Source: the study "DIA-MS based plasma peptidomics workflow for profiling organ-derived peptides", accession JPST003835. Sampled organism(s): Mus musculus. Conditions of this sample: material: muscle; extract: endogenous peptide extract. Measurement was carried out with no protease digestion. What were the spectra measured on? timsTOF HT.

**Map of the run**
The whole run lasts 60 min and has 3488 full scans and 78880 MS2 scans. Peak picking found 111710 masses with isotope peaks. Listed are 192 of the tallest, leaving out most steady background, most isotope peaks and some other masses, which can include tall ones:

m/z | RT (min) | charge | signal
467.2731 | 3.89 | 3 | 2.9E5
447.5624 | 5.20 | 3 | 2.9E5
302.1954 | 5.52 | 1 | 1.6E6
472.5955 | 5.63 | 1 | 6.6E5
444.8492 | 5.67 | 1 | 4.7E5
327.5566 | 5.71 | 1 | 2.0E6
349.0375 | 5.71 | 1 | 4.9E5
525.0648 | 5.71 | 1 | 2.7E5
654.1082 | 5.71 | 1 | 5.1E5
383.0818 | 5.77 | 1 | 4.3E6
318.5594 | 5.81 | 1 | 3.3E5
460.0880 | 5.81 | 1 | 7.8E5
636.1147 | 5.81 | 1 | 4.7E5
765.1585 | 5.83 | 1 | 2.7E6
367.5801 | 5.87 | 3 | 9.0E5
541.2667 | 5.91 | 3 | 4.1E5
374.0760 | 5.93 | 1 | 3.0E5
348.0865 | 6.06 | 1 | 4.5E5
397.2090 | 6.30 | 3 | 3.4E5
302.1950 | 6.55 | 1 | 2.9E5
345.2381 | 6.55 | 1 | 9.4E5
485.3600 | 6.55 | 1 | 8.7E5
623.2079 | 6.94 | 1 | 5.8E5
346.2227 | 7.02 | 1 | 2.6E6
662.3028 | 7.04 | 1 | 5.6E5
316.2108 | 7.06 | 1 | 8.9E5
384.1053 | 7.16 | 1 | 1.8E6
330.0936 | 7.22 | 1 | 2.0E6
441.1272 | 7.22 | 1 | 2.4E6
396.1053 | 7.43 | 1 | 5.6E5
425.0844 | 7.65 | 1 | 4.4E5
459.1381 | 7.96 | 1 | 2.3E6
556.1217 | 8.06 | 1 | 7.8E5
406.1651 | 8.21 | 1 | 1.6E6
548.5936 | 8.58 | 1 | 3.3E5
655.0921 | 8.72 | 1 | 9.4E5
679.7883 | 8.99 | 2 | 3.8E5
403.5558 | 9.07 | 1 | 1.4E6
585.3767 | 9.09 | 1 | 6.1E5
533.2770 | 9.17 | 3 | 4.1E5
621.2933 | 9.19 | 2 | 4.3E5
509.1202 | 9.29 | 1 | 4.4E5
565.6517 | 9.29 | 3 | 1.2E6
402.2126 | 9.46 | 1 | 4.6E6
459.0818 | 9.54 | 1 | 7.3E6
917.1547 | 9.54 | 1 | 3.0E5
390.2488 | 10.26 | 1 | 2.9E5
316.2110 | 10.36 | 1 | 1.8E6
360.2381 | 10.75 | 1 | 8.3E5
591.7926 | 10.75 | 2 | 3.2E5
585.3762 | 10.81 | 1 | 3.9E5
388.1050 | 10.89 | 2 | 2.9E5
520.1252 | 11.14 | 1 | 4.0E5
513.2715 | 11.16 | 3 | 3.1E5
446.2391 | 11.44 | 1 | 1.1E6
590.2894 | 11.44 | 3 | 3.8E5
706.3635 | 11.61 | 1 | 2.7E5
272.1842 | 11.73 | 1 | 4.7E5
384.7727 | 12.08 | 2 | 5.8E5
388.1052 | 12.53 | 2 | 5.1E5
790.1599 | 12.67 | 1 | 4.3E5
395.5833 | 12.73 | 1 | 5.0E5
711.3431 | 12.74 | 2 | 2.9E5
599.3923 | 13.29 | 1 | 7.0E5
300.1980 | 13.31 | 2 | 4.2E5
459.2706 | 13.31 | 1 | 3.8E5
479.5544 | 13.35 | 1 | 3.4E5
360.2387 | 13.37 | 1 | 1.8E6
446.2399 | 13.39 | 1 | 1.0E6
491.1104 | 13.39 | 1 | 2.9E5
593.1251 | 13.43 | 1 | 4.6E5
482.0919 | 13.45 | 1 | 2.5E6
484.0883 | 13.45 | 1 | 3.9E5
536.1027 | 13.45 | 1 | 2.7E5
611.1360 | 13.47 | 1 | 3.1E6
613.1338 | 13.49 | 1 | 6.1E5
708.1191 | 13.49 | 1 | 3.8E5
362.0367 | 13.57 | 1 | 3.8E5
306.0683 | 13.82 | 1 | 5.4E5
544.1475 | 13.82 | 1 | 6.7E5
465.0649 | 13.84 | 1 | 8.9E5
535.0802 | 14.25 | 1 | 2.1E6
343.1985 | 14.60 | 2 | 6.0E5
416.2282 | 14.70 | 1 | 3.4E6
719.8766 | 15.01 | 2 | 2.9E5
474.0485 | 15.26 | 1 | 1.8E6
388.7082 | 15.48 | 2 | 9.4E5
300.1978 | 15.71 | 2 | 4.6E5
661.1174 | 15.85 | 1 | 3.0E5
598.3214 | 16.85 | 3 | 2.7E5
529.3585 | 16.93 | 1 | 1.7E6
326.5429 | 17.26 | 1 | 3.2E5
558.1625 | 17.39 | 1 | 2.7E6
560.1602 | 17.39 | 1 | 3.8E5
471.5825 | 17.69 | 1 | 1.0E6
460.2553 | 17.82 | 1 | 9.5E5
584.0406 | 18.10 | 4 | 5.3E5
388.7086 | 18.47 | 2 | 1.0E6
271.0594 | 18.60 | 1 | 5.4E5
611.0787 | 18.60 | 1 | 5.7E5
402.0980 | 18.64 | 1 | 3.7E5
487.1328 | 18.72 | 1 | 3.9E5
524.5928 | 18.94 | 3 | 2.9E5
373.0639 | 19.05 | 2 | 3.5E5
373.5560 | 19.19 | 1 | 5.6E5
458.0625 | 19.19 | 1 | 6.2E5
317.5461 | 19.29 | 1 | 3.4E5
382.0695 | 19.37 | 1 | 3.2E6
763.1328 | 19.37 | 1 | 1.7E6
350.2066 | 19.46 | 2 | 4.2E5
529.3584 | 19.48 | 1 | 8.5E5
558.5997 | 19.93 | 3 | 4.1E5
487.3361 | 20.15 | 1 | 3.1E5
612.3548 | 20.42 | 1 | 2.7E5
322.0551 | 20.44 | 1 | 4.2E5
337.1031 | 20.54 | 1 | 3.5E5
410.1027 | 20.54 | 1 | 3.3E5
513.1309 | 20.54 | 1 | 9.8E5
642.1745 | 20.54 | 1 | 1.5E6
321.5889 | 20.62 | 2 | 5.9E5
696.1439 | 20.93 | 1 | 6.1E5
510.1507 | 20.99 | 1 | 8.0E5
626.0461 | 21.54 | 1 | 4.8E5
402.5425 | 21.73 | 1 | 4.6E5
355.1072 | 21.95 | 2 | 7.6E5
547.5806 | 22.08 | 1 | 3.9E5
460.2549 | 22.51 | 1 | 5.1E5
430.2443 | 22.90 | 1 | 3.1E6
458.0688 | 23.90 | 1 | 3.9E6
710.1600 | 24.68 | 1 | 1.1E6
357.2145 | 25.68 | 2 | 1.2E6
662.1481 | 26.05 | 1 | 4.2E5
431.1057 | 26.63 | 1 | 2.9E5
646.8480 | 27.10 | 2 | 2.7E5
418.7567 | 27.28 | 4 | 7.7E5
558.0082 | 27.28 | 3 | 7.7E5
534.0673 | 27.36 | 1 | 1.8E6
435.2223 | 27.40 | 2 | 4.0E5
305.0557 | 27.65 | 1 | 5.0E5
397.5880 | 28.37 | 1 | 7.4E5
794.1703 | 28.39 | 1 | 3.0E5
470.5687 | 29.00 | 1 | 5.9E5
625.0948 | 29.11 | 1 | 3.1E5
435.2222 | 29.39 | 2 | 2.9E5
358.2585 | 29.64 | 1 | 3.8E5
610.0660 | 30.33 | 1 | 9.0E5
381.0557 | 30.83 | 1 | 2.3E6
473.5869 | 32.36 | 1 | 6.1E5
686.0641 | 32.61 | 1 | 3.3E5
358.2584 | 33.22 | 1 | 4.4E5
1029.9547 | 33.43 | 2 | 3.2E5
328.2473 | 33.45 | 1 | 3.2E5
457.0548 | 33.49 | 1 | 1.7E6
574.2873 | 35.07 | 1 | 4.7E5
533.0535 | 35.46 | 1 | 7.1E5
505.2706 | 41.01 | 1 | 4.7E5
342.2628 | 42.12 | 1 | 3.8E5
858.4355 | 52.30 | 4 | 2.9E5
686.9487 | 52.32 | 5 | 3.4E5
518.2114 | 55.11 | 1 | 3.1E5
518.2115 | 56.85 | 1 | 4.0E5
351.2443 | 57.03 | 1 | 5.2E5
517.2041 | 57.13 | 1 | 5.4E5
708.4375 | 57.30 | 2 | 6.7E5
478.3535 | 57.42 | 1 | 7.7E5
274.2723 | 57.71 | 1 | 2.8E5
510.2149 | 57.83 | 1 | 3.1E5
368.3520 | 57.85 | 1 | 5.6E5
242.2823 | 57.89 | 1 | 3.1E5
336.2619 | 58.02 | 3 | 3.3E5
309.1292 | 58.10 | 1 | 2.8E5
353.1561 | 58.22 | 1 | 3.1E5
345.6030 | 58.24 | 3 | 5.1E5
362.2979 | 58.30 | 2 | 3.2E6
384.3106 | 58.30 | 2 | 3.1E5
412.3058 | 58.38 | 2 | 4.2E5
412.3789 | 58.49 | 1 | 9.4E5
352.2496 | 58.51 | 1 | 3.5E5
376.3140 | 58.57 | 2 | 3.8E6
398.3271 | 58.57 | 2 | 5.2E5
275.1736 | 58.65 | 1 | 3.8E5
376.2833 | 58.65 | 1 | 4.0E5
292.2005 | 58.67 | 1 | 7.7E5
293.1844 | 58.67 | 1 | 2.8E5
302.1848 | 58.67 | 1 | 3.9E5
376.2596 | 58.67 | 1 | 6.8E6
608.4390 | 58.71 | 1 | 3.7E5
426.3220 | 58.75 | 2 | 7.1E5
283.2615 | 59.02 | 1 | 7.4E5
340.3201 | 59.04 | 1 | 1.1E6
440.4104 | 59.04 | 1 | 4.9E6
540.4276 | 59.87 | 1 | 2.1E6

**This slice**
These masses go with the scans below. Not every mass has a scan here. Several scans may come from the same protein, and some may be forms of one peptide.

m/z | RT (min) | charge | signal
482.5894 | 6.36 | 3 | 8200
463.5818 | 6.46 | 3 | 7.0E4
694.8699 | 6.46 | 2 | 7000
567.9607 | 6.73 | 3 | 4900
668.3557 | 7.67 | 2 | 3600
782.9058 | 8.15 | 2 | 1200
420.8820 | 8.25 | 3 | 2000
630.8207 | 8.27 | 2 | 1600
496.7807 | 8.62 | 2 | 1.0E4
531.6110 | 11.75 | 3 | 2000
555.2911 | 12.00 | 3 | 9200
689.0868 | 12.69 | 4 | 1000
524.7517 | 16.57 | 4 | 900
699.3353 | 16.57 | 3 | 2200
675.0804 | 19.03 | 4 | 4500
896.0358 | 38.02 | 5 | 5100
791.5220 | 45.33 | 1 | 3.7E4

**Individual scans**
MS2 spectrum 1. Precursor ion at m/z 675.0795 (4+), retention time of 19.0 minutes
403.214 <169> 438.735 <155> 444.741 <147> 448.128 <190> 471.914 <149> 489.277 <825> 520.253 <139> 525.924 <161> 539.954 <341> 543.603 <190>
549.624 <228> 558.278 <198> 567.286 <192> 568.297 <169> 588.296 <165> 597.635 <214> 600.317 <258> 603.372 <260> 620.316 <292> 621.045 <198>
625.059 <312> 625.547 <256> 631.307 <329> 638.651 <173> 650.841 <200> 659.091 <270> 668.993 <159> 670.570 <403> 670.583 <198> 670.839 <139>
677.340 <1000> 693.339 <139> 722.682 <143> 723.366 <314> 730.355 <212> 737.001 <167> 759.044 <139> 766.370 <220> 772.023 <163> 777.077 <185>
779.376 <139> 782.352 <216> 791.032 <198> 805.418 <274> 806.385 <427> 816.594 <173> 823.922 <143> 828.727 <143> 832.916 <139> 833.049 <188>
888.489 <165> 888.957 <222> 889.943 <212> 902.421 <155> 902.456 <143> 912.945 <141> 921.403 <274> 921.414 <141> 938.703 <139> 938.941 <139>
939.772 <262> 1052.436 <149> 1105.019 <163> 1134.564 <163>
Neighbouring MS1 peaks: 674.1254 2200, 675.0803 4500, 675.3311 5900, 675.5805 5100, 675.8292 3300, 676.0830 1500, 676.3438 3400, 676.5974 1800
Top hit: SLKGFSQQTQHKGFAMDEGMSQVR
Match confidence: probable
Protein: Svs2 protein (Semg1, Q3B802)
Identified fragments:
677.340	y6+
489.277	y4+
806.385	y7+
670.570	parent-H2O++++
631.307	b17+++
620.316	y5+
888.957	b16++
833.049	y22+++
737.001	b20+++
1105.019	b20++
438.735	b8++
902.421	y16-H2O++
1052.436	y9+
921.414	y8+
693.339	b19+++

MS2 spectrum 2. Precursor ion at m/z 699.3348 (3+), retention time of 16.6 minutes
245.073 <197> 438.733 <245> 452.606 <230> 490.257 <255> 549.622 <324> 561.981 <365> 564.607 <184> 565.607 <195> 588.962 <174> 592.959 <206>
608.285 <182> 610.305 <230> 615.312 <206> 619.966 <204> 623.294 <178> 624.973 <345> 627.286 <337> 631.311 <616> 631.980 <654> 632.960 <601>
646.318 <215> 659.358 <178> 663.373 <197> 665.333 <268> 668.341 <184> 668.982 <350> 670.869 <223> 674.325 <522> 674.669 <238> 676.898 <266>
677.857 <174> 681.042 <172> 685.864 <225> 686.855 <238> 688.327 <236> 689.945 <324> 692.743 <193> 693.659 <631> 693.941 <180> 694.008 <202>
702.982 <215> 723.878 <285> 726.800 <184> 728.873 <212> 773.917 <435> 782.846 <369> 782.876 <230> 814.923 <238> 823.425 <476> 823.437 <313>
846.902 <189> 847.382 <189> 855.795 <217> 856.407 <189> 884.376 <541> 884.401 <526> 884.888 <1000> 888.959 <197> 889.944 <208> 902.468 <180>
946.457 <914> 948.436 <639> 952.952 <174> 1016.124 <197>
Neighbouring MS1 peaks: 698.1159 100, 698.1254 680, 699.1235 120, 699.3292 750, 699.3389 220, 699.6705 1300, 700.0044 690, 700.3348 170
Top hit: SLKGFSQQTQHKGFAMDEG
Match confidence: probable
Protein: Svs2 protein (Semg1, Q3B802)
Identified fragments:
946.457	b17++
948.436	y17++
693.659	parent-NH3+++
884.401	y16++
823.425	b15++
438.733	b8++
814.923	b15-NH3++
685.864	b12++
888.959	b16++
847.382	y15-NH3++

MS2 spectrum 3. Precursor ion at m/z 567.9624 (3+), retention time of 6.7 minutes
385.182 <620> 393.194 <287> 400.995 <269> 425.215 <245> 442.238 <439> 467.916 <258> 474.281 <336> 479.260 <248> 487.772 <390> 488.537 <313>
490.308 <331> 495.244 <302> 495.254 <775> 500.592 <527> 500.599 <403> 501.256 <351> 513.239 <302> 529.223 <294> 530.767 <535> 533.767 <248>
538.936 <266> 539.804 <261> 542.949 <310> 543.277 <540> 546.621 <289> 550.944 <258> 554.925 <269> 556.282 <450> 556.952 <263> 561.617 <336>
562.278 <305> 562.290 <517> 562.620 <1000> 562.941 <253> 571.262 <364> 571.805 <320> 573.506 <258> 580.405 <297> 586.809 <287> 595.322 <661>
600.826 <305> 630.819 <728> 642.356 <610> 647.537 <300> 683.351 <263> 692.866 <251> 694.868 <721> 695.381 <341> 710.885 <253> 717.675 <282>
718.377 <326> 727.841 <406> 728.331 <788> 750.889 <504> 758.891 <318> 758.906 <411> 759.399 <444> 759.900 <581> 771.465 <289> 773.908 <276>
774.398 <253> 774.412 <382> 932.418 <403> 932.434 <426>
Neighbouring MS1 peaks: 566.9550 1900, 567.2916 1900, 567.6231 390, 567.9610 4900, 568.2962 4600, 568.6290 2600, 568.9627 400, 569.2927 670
Top hit: GQQKSLKGFSQQTQH
Match confidence: confident
Protein: Svs2 protein (Semg1, Q3B802)
Identified fragments:
562.620	parent-NH3+++ 13C
728.331	y6+
630.819	y11++
694.868	y12++
595.322	b11++
385.182	y3+
642.356	b6+
759.900	y13++ 13C2
530.767	y9++
562.290	parent-NH3+++
759.399	y13++ 13C
442.238	b4+
932.418	y8+
487.772	b9++
774.412	b14++ 13C
758.891	y13++
513.239	y4+
586.809	b11-NH3++
773.908	b14++
479.260	b9-NH3++
425.215	b4-NH3+

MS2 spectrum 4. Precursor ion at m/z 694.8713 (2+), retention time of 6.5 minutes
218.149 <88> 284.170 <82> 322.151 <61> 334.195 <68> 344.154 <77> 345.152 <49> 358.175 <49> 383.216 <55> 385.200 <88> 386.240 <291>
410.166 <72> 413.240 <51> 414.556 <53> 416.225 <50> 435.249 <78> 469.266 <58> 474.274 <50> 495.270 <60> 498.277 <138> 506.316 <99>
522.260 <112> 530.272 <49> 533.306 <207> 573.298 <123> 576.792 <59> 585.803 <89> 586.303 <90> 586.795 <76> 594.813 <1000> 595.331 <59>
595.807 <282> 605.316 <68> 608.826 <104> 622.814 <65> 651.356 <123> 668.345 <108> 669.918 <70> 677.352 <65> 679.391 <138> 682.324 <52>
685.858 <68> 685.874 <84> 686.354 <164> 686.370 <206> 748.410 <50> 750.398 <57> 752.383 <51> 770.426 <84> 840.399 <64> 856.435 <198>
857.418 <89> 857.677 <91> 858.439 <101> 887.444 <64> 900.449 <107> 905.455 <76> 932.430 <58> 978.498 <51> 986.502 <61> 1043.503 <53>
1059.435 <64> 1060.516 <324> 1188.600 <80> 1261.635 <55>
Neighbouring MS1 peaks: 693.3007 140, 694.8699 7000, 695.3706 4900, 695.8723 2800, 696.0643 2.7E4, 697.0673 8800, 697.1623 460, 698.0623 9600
Top hit: SLKGFSQQTQHK
Match confidence: confident
Protein: Svs2 protein (Semg1, Q3B802)
Identified fragments:
594.813	y10++
1060.516	y9+
386.240	b4+
533.306	b5+
856.435	y7+
686.354	parent-NH3++
651.356	y11++
858.439	b8-H2O+
586.303	y10-NH3++
585.803	y10-H2O++
385.200	y6++
284.170	y2+
1188.600	y10+
344.154	internal-SQQ
685.858	parent-H2O++
495.270	y4-H2O+
1043.503	y9-NH3+
752.383	y6-NH3+
748.410	b7+

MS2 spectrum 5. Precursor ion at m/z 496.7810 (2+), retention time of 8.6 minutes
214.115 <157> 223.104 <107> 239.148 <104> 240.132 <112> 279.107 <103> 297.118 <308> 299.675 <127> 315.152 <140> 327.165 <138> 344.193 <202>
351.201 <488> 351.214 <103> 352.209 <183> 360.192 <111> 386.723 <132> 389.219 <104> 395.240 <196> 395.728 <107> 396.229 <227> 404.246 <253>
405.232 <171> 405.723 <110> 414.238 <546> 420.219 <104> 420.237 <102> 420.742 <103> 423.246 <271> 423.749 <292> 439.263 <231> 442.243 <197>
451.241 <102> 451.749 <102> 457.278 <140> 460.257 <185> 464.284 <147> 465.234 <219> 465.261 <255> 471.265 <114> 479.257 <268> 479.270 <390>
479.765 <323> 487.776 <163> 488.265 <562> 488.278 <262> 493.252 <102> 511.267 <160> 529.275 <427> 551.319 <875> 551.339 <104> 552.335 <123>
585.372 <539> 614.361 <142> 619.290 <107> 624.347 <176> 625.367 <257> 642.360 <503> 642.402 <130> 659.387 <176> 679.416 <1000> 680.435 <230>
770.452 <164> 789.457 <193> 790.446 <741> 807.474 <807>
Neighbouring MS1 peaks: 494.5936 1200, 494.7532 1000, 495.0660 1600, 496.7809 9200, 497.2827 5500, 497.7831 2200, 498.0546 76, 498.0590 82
Compared with scan 3, the neutral mass is about 709.32 Da lighter. Recurring here: that scan's b4+ and b6+. Moved by the same mass: that scan's y8+ to 223.104 (y2+ here).
Top hit: GQQKSLKGF
Match confidence: confident
Protein: Svs2 protein (Semg1, Q3B802)
Identified fragments:
679.416	y6+
551.319	y5+
807.474	y7+
790.446	y7-NH3+
488.265	parent-NH3++
414.238	b8++
642.360	b6+
351.201	y3+
529.275	b5+
297.118	b3-NH3+
404.246	y7++
344.193	internal-QKS
442.243	b4+
395.240	y7-H2O++
789.457	y7-H2O+
624.347	b6-H2O+
405.232	b8-H2O++
770.452	b7+
487.776	parent-H2O++
511.267	b5-H2O+
464.284	y4+
614.361	a6+
457.278	internal-QKSL
405.723	b8-NH3++
223.104	y2+
395.728	y7-NH3++

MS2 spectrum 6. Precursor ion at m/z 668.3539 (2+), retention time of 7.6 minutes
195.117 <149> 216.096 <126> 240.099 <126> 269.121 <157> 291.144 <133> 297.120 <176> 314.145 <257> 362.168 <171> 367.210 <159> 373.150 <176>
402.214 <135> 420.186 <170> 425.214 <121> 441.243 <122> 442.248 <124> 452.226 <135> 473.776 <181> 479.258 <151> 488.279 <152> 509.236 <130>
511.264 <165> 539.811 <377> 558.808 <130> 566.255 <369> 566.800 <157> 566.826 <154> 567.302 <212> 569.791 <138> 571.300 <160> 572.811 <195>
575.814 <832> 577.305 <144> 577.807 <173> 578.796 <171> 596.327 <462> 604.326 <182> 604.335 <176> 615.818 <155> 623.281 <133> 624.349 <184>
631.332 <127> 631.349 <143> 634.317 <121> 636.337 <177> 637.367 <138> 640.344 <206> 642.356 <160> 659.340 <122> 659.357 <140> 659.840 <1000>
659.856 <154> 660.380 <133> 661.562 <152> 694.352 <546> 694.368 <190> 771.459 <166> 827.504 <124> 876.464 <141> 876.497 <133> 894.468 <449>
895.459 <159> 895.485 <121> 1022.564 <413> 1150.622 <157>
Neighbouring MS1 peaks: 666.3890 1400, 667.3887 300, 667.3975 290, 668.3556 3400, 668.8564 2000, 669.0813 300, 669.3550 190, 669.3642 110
Against scan 5, this peptide measures about 343.15 Da heavier. Shared peaks include that scan's b6+. Moved by the same mass: that scan's y2+ to 566.255 (y5+ here), y3+ to 694.352 (y6+ here), y5+ to 894.468 (y8+ here), y6+ to 1022.564 (y9+ here), y7+ to 1150.622 (y10+ here).
Top hit: GQQKSLKGFSQQ
Match confidence: confident
Protein: Svs2 protein (Semg1, Q3B802)
Identified fragments:
659.840	parent-NH3++
575.814	y10++
694.352	y6+
894.468	y8+
1022.564	y9+
566.255	y5+
314.145	b3+
567.302	y10-NH3++
624.349	b6-H2O+
297.120	b3-NH3+
362.168	y3+
420.186	internal-GFSQ
511.264	b5-H2O+
642.356	b6+
1150.622	y10+
479.258	b9-NH3++
876.464	y8-H2O+
509.236	y4+
631.332	y11-NH3++
425.214	b4-NH3+

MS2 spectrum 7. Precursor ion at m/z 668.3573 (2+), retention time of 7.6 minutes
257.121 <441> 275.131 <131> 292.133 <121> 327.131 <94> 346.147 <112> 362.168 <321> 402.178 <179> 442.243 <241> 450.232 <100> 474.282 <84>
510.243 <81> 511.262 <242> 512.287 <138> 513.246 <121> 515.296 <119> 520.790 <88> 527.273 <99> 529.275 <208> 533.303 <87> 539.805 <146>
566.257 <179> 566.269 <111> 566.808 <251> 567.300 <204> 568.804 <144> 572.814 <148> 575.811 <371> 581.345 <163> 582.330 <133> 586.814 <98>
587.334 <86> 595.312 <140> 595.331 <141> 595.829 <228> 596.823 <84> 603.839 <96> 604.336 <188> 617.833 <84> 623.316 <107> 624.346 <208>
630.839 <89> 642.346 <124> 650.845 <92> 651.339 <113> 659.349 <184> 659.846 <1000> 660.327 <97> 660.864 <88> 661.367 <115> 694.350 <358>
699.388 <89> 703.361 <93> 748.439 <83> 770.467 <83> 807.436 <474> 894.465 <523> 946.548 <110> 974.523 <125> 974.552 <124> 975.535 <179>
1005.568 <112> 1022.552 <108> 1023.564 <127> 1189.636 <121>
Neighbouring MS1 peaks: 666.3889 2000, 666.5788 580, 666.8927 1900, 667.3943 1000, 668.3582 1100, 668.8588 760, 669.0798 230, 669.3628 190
The same precursor as scan 6 and at about the same time. Shared peaks include that scan's b6+, y3+, y5+, y6+, y8+, y9+ and y10++.
Top hit: GQQKSLKGFSQQ
Match confidence: confident
Protein: Svs2 protein (Semg1, Q3B802)
Identified fragments:
659.846	parent-NH3++
894.465	y8+
807.436	y7+
575.811	y10++
694.350	y6+
362.168	y3+
566.808	y10-H2O++
511.262	b5-H2O+
442.243	b4+
529.275	b5+
624.346	b6-H2O+
567.300	y10-NH3++
659.349	parent-H2O++
566.257	y5+
595.312	b11++
275.131	y2+
1023.564	y9+ 13C
642.346	b6+
974.552	b9+
1189.636	b11+
946.548	a9+
1022.552	y9+
586.814	b11-NH3++
630.839	y11-H2O++
770.467	b7+

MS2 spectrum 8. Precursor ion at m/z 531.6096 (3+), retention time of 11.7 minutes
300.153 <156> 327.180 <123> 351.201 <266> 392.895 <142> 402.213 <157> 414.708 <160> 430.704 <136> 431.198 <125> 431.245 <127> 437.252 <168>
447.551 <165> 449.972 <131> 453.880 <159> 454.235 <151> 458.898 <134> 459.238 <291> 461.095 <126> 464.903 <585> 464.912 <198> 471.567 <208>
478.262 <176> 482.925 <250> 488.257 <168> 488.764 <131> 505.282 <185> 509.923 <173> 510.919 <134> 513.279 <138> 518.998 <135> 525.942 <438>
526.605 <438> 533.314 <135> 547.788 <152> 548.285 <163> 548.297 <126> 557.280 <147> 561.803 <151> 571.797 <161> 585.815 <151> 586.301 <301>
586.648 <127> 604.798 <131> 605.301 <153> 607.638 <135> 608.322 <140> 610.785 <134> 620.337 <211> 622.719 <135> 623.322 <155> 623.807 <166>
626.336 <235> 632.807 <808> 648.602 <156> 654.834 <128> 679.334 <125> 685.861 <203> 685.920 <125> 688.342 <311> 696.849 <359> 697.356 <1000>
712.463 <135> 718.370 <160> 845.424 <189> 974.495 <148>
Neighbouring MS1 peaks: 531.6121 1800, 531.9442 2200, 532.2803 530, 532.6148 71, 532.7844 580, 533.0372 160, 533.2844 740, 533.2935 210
Relative to scan 4, this peptide measures about 204.08 Da heavier. Recurring here: that scan's b5+. Moved by the same mass, divided by the ion's charge: that scan's y2+ to 488.257 (y4+ here), y10++ to 696.849 (y12++ here).
Top hit: SLKGFSQQTQHKGF
Match confidence: probable
Protein: Svs2 protein (Semg1, Q3B802)
Identified fragments:
632.807	y11++
464.903	y12+++
696.849	y12++
688.342	y12-NH3++
351.201	y3+
620.337	b6+
685.861	b12++
845.424	y7+
488.257	y4+
623.807	y11-H2O++
414.708	y7-NH3++
300.153	y5-NH3++
533.314	b5+

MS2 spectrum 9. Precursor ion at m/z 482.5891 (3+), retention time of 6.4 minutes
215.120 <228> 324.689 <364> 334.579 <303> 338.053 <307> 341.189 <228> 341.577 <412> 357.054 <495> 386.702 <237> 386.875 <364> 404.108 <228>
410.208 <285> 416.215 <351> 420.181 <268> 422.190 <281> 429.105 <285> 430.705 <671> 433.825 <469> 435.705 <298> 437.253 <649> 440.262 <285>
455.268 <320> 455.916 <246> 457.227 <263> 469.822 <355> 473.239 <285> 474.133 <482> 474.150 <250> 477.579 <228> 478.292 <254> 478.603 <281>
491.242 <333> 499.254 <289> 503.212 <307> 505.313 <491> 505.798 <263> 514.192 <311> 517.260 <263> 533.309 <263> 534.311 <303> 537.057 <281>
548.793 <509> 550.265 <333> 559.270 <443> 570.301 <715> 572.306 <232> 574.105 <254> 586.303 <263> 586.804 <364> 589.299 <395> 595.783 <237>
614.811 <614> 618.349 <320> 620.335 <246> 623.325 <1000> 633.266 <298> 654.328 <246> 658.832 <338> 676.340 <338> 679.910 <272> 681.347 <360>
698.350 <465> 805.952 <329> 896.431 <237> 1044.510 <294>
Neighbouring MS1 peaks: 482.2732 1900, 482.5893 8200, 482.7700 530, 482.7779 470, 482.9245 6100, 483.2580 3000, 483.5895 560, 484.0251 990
Relative to scan 4, the neutral mass is about 57.02 Da heavier. Recurring here: scan 4's b5+. Shifted by that mass, divided by the ion's charge: scan 4's y2+ to 341.189 (y3+ here), y10++ to 623.325 (y11++ here).
Top hit: SLKGFSQQTQHKG
Match confidence: confident
Protein: Svs2 protein (Semg1, Q3B802)
Identified fragments:
623.325	y11++
570.301	y5+
614.811	y11-NH3++
505.313	a5+
698.350	y6+
559.270	y10++
550.265	y10-H2O++
457.227	y8++
533.309	b5+
620.335	b6+
896.431	y8-NH3+
341.189	y3+

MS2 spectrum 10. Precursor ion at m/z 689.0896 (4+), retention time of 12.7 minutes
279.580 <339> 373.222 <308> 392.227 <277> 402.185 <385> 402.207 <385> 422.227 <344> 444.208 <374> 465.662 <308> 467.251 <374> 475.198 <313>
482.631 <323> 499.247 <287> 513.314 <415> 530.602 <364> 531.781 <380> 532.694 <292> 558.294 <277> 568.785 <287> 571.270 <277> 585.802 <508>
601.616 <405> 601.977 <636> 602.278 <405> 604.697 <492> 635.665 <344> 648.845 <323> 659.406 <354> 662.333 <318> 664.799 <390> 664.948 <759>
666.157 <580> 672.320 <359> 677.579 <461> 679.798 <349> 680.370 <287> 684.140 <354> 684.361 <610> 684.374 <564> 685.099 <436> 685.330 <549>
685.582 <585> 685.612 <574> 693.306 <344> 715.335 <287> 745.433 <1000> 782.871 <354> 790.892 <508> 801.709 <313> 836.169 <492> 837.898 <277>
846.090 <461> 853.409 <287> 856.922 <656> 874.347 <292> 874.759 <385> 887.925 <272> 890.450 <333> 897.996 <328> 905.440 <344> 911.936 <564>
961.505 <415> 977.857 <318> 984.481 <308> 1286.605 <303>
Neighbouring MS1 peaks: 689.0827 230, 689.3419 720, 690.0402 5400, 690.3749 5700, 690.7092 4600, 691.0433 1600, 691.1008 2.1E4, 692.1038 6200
Top hit: KGFSQQTQHKGFAMDEGMSQVRKQ
Match confidence: probable
Protein: Svs2 protein (Semg1, Q3B802)
Identified fragments:
745.433	y6+
585.802	b10++
513.314	y4-NH3+
402.207	b4-H2O+
531.781	y9++
467.251	y8++
905.440	b8+
373.222	y6++
571.270	y15+++
837.898	b15-NH3++

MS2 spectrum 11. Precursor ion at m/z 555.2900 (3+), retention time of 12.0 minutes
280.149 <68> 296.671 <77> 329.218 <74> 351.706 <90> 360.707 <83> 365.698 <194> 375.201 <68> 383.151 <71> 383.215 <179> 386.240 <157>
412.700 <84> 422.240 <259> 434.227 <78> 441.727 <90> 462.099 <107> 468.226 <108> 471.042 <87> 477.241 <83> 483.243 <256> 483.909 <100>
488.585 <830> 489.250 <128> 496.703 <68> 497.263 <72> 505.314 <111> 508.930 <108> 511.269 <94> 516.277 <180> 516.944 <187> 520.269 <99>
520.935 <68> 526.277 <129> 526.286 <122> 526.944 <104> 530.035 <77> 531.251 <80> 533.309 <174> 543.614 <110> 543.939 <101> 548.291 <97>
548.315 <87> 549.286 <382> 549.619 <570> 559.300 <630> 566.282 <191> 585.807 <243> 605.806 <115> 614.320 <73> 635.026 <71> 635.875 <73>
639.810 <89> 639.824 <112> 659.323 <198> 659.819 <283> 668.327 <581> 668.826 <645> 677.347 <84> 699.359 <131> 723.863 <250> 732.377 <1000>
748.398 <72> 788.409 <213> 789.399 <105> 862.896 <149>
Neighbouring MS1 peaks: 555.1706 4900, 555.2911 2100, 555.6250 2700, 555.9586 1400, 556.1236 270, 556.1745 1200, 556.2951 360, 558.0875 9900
Compared with scan 8, this peptide measures about 71.04 Da heavier. Shared peaks include that scan's b5+. Shifted by that mass, divided by the ion's charge: that scan's y3+ to 422.240 (y4+ here), y4+ to 559.300 (y5+ here), y11++ to 668.327 (y12++ here), y12++ to 732.377 (y13++ here), y12+++ to 488.585 (y13+++ here).
Top hit: SLKGFSQQTQHKGFA
Match confidence: confident
Protein: Svs2 protein (Semg1, Q3B802)
Identified fragments:
732.377	y13++
488.585	y13+++
668.826	y12++ 13C
559.300	y5+
668.327	y12++
549.619	parent-NH3+++
549.286	parent-H2O+++
659.819	y12-NH3++
422.240	y4+
723.863	y13-NH3++
788.409	y7+
659.323	y12-H2O++
365.698	b7-H2O++
566.282	y10++
516.277	b5-NH3+
533.309	b5+
386.240	b4+
526.277	y14+++
489.250	b9++
505.314	a5+
639.810	y11++
677.347	b12-NH3++
329.218	b3+
748.398	b7+
280.149	y5++

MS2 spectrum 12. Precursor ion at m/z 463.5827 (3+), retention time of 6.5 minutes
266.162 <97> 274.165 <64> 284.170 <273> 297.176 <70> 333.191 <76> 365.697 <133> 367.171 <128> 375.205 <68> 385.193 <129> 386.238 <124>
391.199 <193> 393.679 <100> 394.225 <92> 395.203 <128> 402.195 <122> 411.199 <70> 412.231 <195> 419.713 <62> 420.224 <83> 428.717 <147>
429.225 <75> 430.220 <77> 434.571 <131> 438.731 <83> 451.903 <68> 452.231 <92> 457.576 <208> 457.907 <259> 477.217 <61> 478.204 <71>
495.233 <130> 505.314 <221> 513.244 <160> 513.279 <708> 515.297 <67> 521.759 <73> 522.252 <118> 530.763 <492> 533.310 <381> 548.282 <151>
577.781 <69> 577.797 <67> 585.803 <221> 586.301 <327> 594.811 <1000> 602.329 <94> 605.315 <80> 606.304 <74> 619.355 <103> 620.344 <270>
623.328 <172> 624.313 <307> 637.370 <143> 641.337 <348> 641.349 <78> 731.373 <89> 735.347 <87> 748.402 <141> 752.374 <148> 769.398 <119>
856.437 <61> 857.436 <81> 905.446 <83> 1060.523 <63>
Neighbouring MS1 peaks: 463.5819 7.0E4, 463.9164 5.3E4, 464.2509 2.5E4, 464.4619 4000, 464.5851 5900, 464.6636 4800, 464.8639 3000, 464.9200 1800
The same neutral mass as scan 4, in a different charge state and at about the same time. The peaks in common include scan 4's b4+, b5+, b7+, y2+, y7+, y9+ and y10++.
Top hit: SLKGFSQQTQHK
Match confidence: confident
Protein: Svs2 protein (Semg1, Q3B802)
Identified fragments:
594.811	y10++
513.279	y4+
530.763	y9++
533.310	b5+
641.337	y5+
586.301	y10-NH3++
624.313	y5-NH3+
284.170	y2+
620.344	b6+
457.907	parent-NH3+++
505.314	a5+
585.803	y10-H2O++
457.576	parent-H2O+++
412.231	y3+
623.328	y5-H2O+
752.374	y6-NH3+
428.717	y7++
748.402	b7+
365.697	b7-H2O++
434.571	y11+++
495.233	internal-QTQH
367.171	internal-TQH
395.203	y3-NH3+
386.238	b4+
769.398	y6+
522.252	y9-NH3++
266.162	y2-H2O+
602.329	b6-H2O+
731.373	b7-NH3+
420.224	internal-KGFS
438.731	b8++
430.220	b8-NH3++
333.191	internal-KGF
521.759	y9-H2O++
515.297	b5-H2O+
1060.523	y9+
419.713	y7-H2O++
856.437	y7+

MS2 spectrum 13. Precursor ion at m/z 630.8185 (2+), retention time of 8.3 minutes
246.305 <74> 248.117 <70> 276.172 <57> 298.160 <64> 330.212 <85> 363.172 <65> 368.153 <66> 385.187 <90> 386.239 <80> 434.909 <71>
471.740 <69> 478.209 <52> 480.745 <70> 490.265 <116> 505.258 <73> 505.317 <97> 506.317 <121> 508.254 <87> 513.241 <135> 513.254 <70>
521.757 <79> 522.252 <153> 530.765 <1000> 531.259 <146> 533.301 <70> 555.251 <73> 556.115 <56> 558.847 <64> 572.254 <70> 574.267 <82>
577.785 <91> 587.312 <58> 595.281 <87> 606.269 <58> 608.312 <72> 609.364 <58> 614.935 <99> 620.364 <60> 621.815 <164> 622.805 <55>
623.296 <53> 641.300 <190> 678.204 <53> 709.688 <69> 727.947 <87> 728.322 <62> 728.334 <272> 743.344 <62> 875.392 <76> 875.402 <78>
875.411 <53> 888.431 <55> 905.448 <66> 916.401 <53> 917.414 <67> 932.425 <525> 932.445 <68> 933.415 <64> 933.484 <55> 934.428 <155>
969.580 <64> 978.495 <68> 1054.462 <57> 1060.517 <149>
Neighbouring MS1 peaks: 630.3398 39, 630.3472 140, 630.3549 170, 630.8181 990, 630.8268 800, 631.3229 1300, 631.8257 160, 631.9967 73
Relative to scan 12, the neutral mass is about 128.10 Da lighter. The peaks in common include scan 12's b4+ and b5+. Moved by the same mass, divided by the ion's charge: that scan's y5+ to 513.241 (y4+ here), y6+ to 641.300 (y5+ here), y7+ to 728.334 (y6+ here), y9+ to 932.425 (y8+ here), y10++ to 530.765 (y9++ here).
Top hit: SLKGFSQQTQH
Match confidence: confident
Protein: Svs2 protein (Semg1, Q3B802)
Identified fragments:
530.765	y9++
932.425	y8+
728.334	y6+
641.300	y5+
621.815	parent-H2O++
522.252	y9-NH3++
1060.517	y9+
513.241	y4+
505.317	a5+
385.187	y3+
386.239	b4+
521.757	y9-H2O++
875.402	y7+
480.745	b9-NH3++
533.301	b5+
368.153	y3-NH3+
587.312	y10++
623.296	y5-H2O+

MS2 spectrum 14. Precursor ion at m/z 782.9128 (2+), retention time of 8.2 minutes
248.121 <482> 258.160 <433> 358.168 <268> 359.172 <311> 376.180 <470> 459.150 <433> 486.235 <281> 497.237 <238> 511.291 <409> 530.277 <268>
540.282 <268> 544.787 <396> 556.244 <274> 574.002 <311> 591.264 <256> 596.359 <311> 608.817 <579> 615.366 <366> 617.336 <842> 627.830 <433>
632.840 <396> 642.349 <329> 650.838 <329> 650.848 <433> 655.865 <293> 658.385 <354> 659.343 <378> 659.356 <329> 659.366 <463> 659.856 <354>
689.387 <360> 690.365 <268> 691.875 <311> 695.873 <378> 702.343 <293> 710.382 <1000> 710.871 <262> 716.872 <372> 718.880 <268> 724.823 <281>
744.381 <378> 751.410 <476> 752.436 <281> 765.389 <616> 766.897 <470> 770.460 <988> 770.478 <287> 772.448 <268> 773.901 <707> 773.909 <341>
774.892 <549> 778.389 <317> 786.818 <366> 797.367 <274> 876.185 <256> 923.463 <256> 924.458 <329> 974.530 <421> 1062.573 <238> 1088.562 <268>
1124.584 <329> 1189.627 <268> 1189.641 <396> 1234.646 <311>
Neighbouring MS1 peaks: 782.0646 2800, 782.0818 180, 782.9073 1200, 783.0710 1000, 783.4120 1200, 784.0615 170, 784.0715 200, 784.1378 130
Against scan 3, the neutral mass is about 137.05 Da lighter. Shared peaks include that scan's b6+. Moved by the same mass, divided by the ion's charge: that scan's y3+ to 248.121 (y2+ here), y4+ to 376.180 (y3+ here), y6+ to 591.264 (y5+ here), y13++ to 690.365 (y12++ here).
Top hit: GQQKSLKGFSQQTQ
Match confidence: probable
Protein: Svs2 protein (Semg1, Q3B802)
Identified fragments:
770.460	b7+
617.336	y11-H2O++
773.901	parent-H2O++
248.121	y2+
376.180	y3+
974.530	b9+
659.343	b12++
642.349	b6+
650.838	b12-NH3++
1234.646	y11-NH3+
486.235	y4-H2O+
752.436	b7-H2O+
358.168	y3-H2O+
690.365	y12++
1189.627	b11+
591.264	y5+
923.463	y8+

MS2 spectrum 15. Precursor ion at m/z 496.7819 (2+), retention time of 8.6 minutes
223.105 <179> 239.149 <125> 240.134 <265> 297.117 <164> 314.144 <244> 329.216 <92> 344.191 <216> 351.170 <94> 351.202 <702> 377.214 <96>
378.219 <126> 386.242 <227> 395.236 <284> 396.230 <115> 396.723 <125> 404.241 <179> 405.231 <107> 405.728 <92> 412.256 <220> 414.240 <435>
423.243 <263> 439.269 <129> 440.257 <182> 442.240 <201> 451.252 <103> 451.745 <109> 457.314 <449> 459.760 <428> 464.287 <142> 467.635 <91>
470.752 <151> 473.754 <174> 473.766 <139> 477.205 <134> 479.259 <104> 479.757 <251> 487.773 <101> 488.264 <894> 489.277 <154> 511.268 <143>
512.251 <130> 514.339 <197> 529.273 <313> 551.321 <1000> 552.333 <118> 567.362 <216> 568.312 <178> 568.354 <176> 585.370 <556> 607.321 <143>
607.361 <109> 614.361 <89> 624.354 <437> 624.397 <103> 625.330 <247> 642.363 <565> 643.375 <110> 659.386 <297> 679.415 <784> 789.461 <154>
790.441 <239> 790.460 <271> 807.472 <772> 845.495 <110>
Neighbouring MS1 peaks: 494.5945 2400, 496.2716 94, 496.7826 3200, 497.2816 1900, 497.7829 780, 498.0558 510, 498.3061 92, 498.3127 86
The same precursor as scan 5 and at about the same time. The peaks in common include that scan's b8++, y2+, y3+, y4+, y5+, y6+, y7+ and y7++.
Top hit: GQQKSLKGF
Match confidence: confident
Protein: Svs2 protein (Semg1, Q3B802)
Identified fragments:
551.321	y5+
488.264	parent-NH3++
679.415	y6+
807.472	y7+
351.202	y3+
642.363	b6+
457.314	internal-KSLK
414.240	b8++
459.760	y8-NH3++
529.273	b5+
395.236	y7-H2O++
625.330	b6-NH3+
314.144	b3+
790.441	y7-NH3+
386.242	internal-SLKG
344.191	internal-QKS
442.240	b4+
223.105	y2+
404.241	y7++
297.117	b3-NH3+
789.461	y7-H2O+
511.268	b5-H2O+
464.287	y4+
512.251	b5-NH3+
405.231	b8-H2O++
487.773	parent-H2O++
377.214	b7-NH3++
329.216	internal-KSL
405.728	b8-NH3++
614.361	a6+

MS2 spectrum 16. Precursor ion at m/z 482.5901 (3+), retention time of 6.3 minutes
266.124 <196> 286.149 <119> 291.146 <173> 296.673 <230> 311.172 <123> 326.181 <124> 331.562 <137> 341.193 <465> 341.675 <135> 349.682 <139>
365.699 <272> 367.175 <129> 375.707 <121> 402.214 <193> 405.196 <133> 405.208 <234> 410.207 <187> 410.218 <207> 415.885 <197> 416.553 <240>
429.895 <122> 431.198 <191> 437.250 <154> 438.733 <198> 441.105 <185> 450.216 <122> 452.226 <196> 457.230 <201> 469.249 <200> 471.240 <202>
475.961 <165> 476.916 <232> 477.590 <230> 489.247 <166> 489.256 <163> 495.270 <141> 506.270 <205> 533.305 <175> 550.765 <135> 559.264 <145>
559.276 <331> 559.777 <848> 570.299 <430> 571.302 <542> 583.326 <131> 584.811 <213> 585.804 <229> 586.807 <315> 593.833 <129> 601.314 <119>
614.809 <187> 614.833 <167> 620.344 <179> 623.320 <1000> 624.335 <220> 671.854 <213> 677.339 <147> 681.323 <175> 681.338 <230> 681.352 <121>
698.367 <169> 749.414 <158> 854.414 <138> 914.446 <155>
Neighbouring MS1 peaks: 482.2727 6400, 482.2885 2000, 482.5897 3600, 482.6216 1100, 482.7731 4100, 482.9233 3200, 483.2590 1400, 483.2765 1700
Same precursor as scan 9 and at about the same time. Shared peaks include scan 9's b5+, b6+, y3+, y5+, y6+, y8++, y10++ and y11++.
Top hit: SLKGFSQQTQHKG
Match confidence: confident
Protein: Svs2 protein (Semg1, Q3B802)
Identified fragments:
623.320	y11++
341.193	y3+
570.299	y5+
559.276	y10++
365.699	b7-H2O++
476.916	parent-NH3+++
681.338	y6-NH3+
457.230	y8++
469.249	y4+
438.733	b8++
415.885	y11+++
452.226	y4-NH3+
614.809	y11-NH3++
620.344	b6+
533.305	b5+
698.367	y6+
489.256	b9++
677.339	b12-NH3++
495.270	internal-TQHK
349.682	y6++
550.765	y10-NH3++
405.196	y7-NH3++
367.175	internal-TQH

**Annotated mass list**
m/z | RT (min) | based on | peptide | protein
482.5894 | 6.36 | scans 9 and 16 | SLKGFSQQTQHKG | Semg1
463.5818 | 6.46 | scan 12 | SLKGFSQQTQHK | Semg1
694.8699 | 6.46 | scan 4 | SLKGFSQQTQHK | Semg1
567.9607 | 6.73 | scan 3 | GQQKSLKGFSQQTQH | Semg1
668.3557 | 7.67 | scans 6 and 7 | GQQKSLKGFSQQ | Semg1
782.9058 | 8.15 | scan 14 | GQQKSLKGFSQQTQ | Semg1
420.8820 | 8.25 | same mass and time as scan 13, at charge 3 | SLKGFSQQTQH | Semg1
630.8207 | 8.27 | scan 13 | SLKGFSQQTQH | Semg1
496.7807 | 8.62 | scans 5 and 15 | GQQKSLKGF | Semg1
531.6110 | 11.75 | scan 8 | SLKGFSQQTQHKGF | Semg1
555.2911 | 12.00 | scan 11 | SLKGFSQQTQHKGFA | Semg1
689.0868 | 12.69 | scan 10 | KGFSQQTQHKGFAMDEGMSQVRKQ | Semg1
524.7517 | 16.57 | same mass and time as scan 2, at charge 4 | SLKGFSQQTQHKGFAMDEG | Semg1
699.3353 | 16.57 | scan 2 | SLKGFSQQTQHKGFAMDEG | Semg1
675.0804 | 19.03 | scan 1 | SLKGFSQQTQHKGFAMDEGMSQVR | Semg1
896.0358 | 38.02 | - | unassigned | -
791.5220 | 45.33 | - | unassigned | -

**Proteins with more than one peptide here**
- Scans 1, 2, 3, 4, 5, 6, 7, 8, 9, 10, 11, 12, 13, 14, 15 and 16: 12 peptides of Svs2 protein (Semg1, Q3B802). These scans cover residues 268-297 of its 409 residues.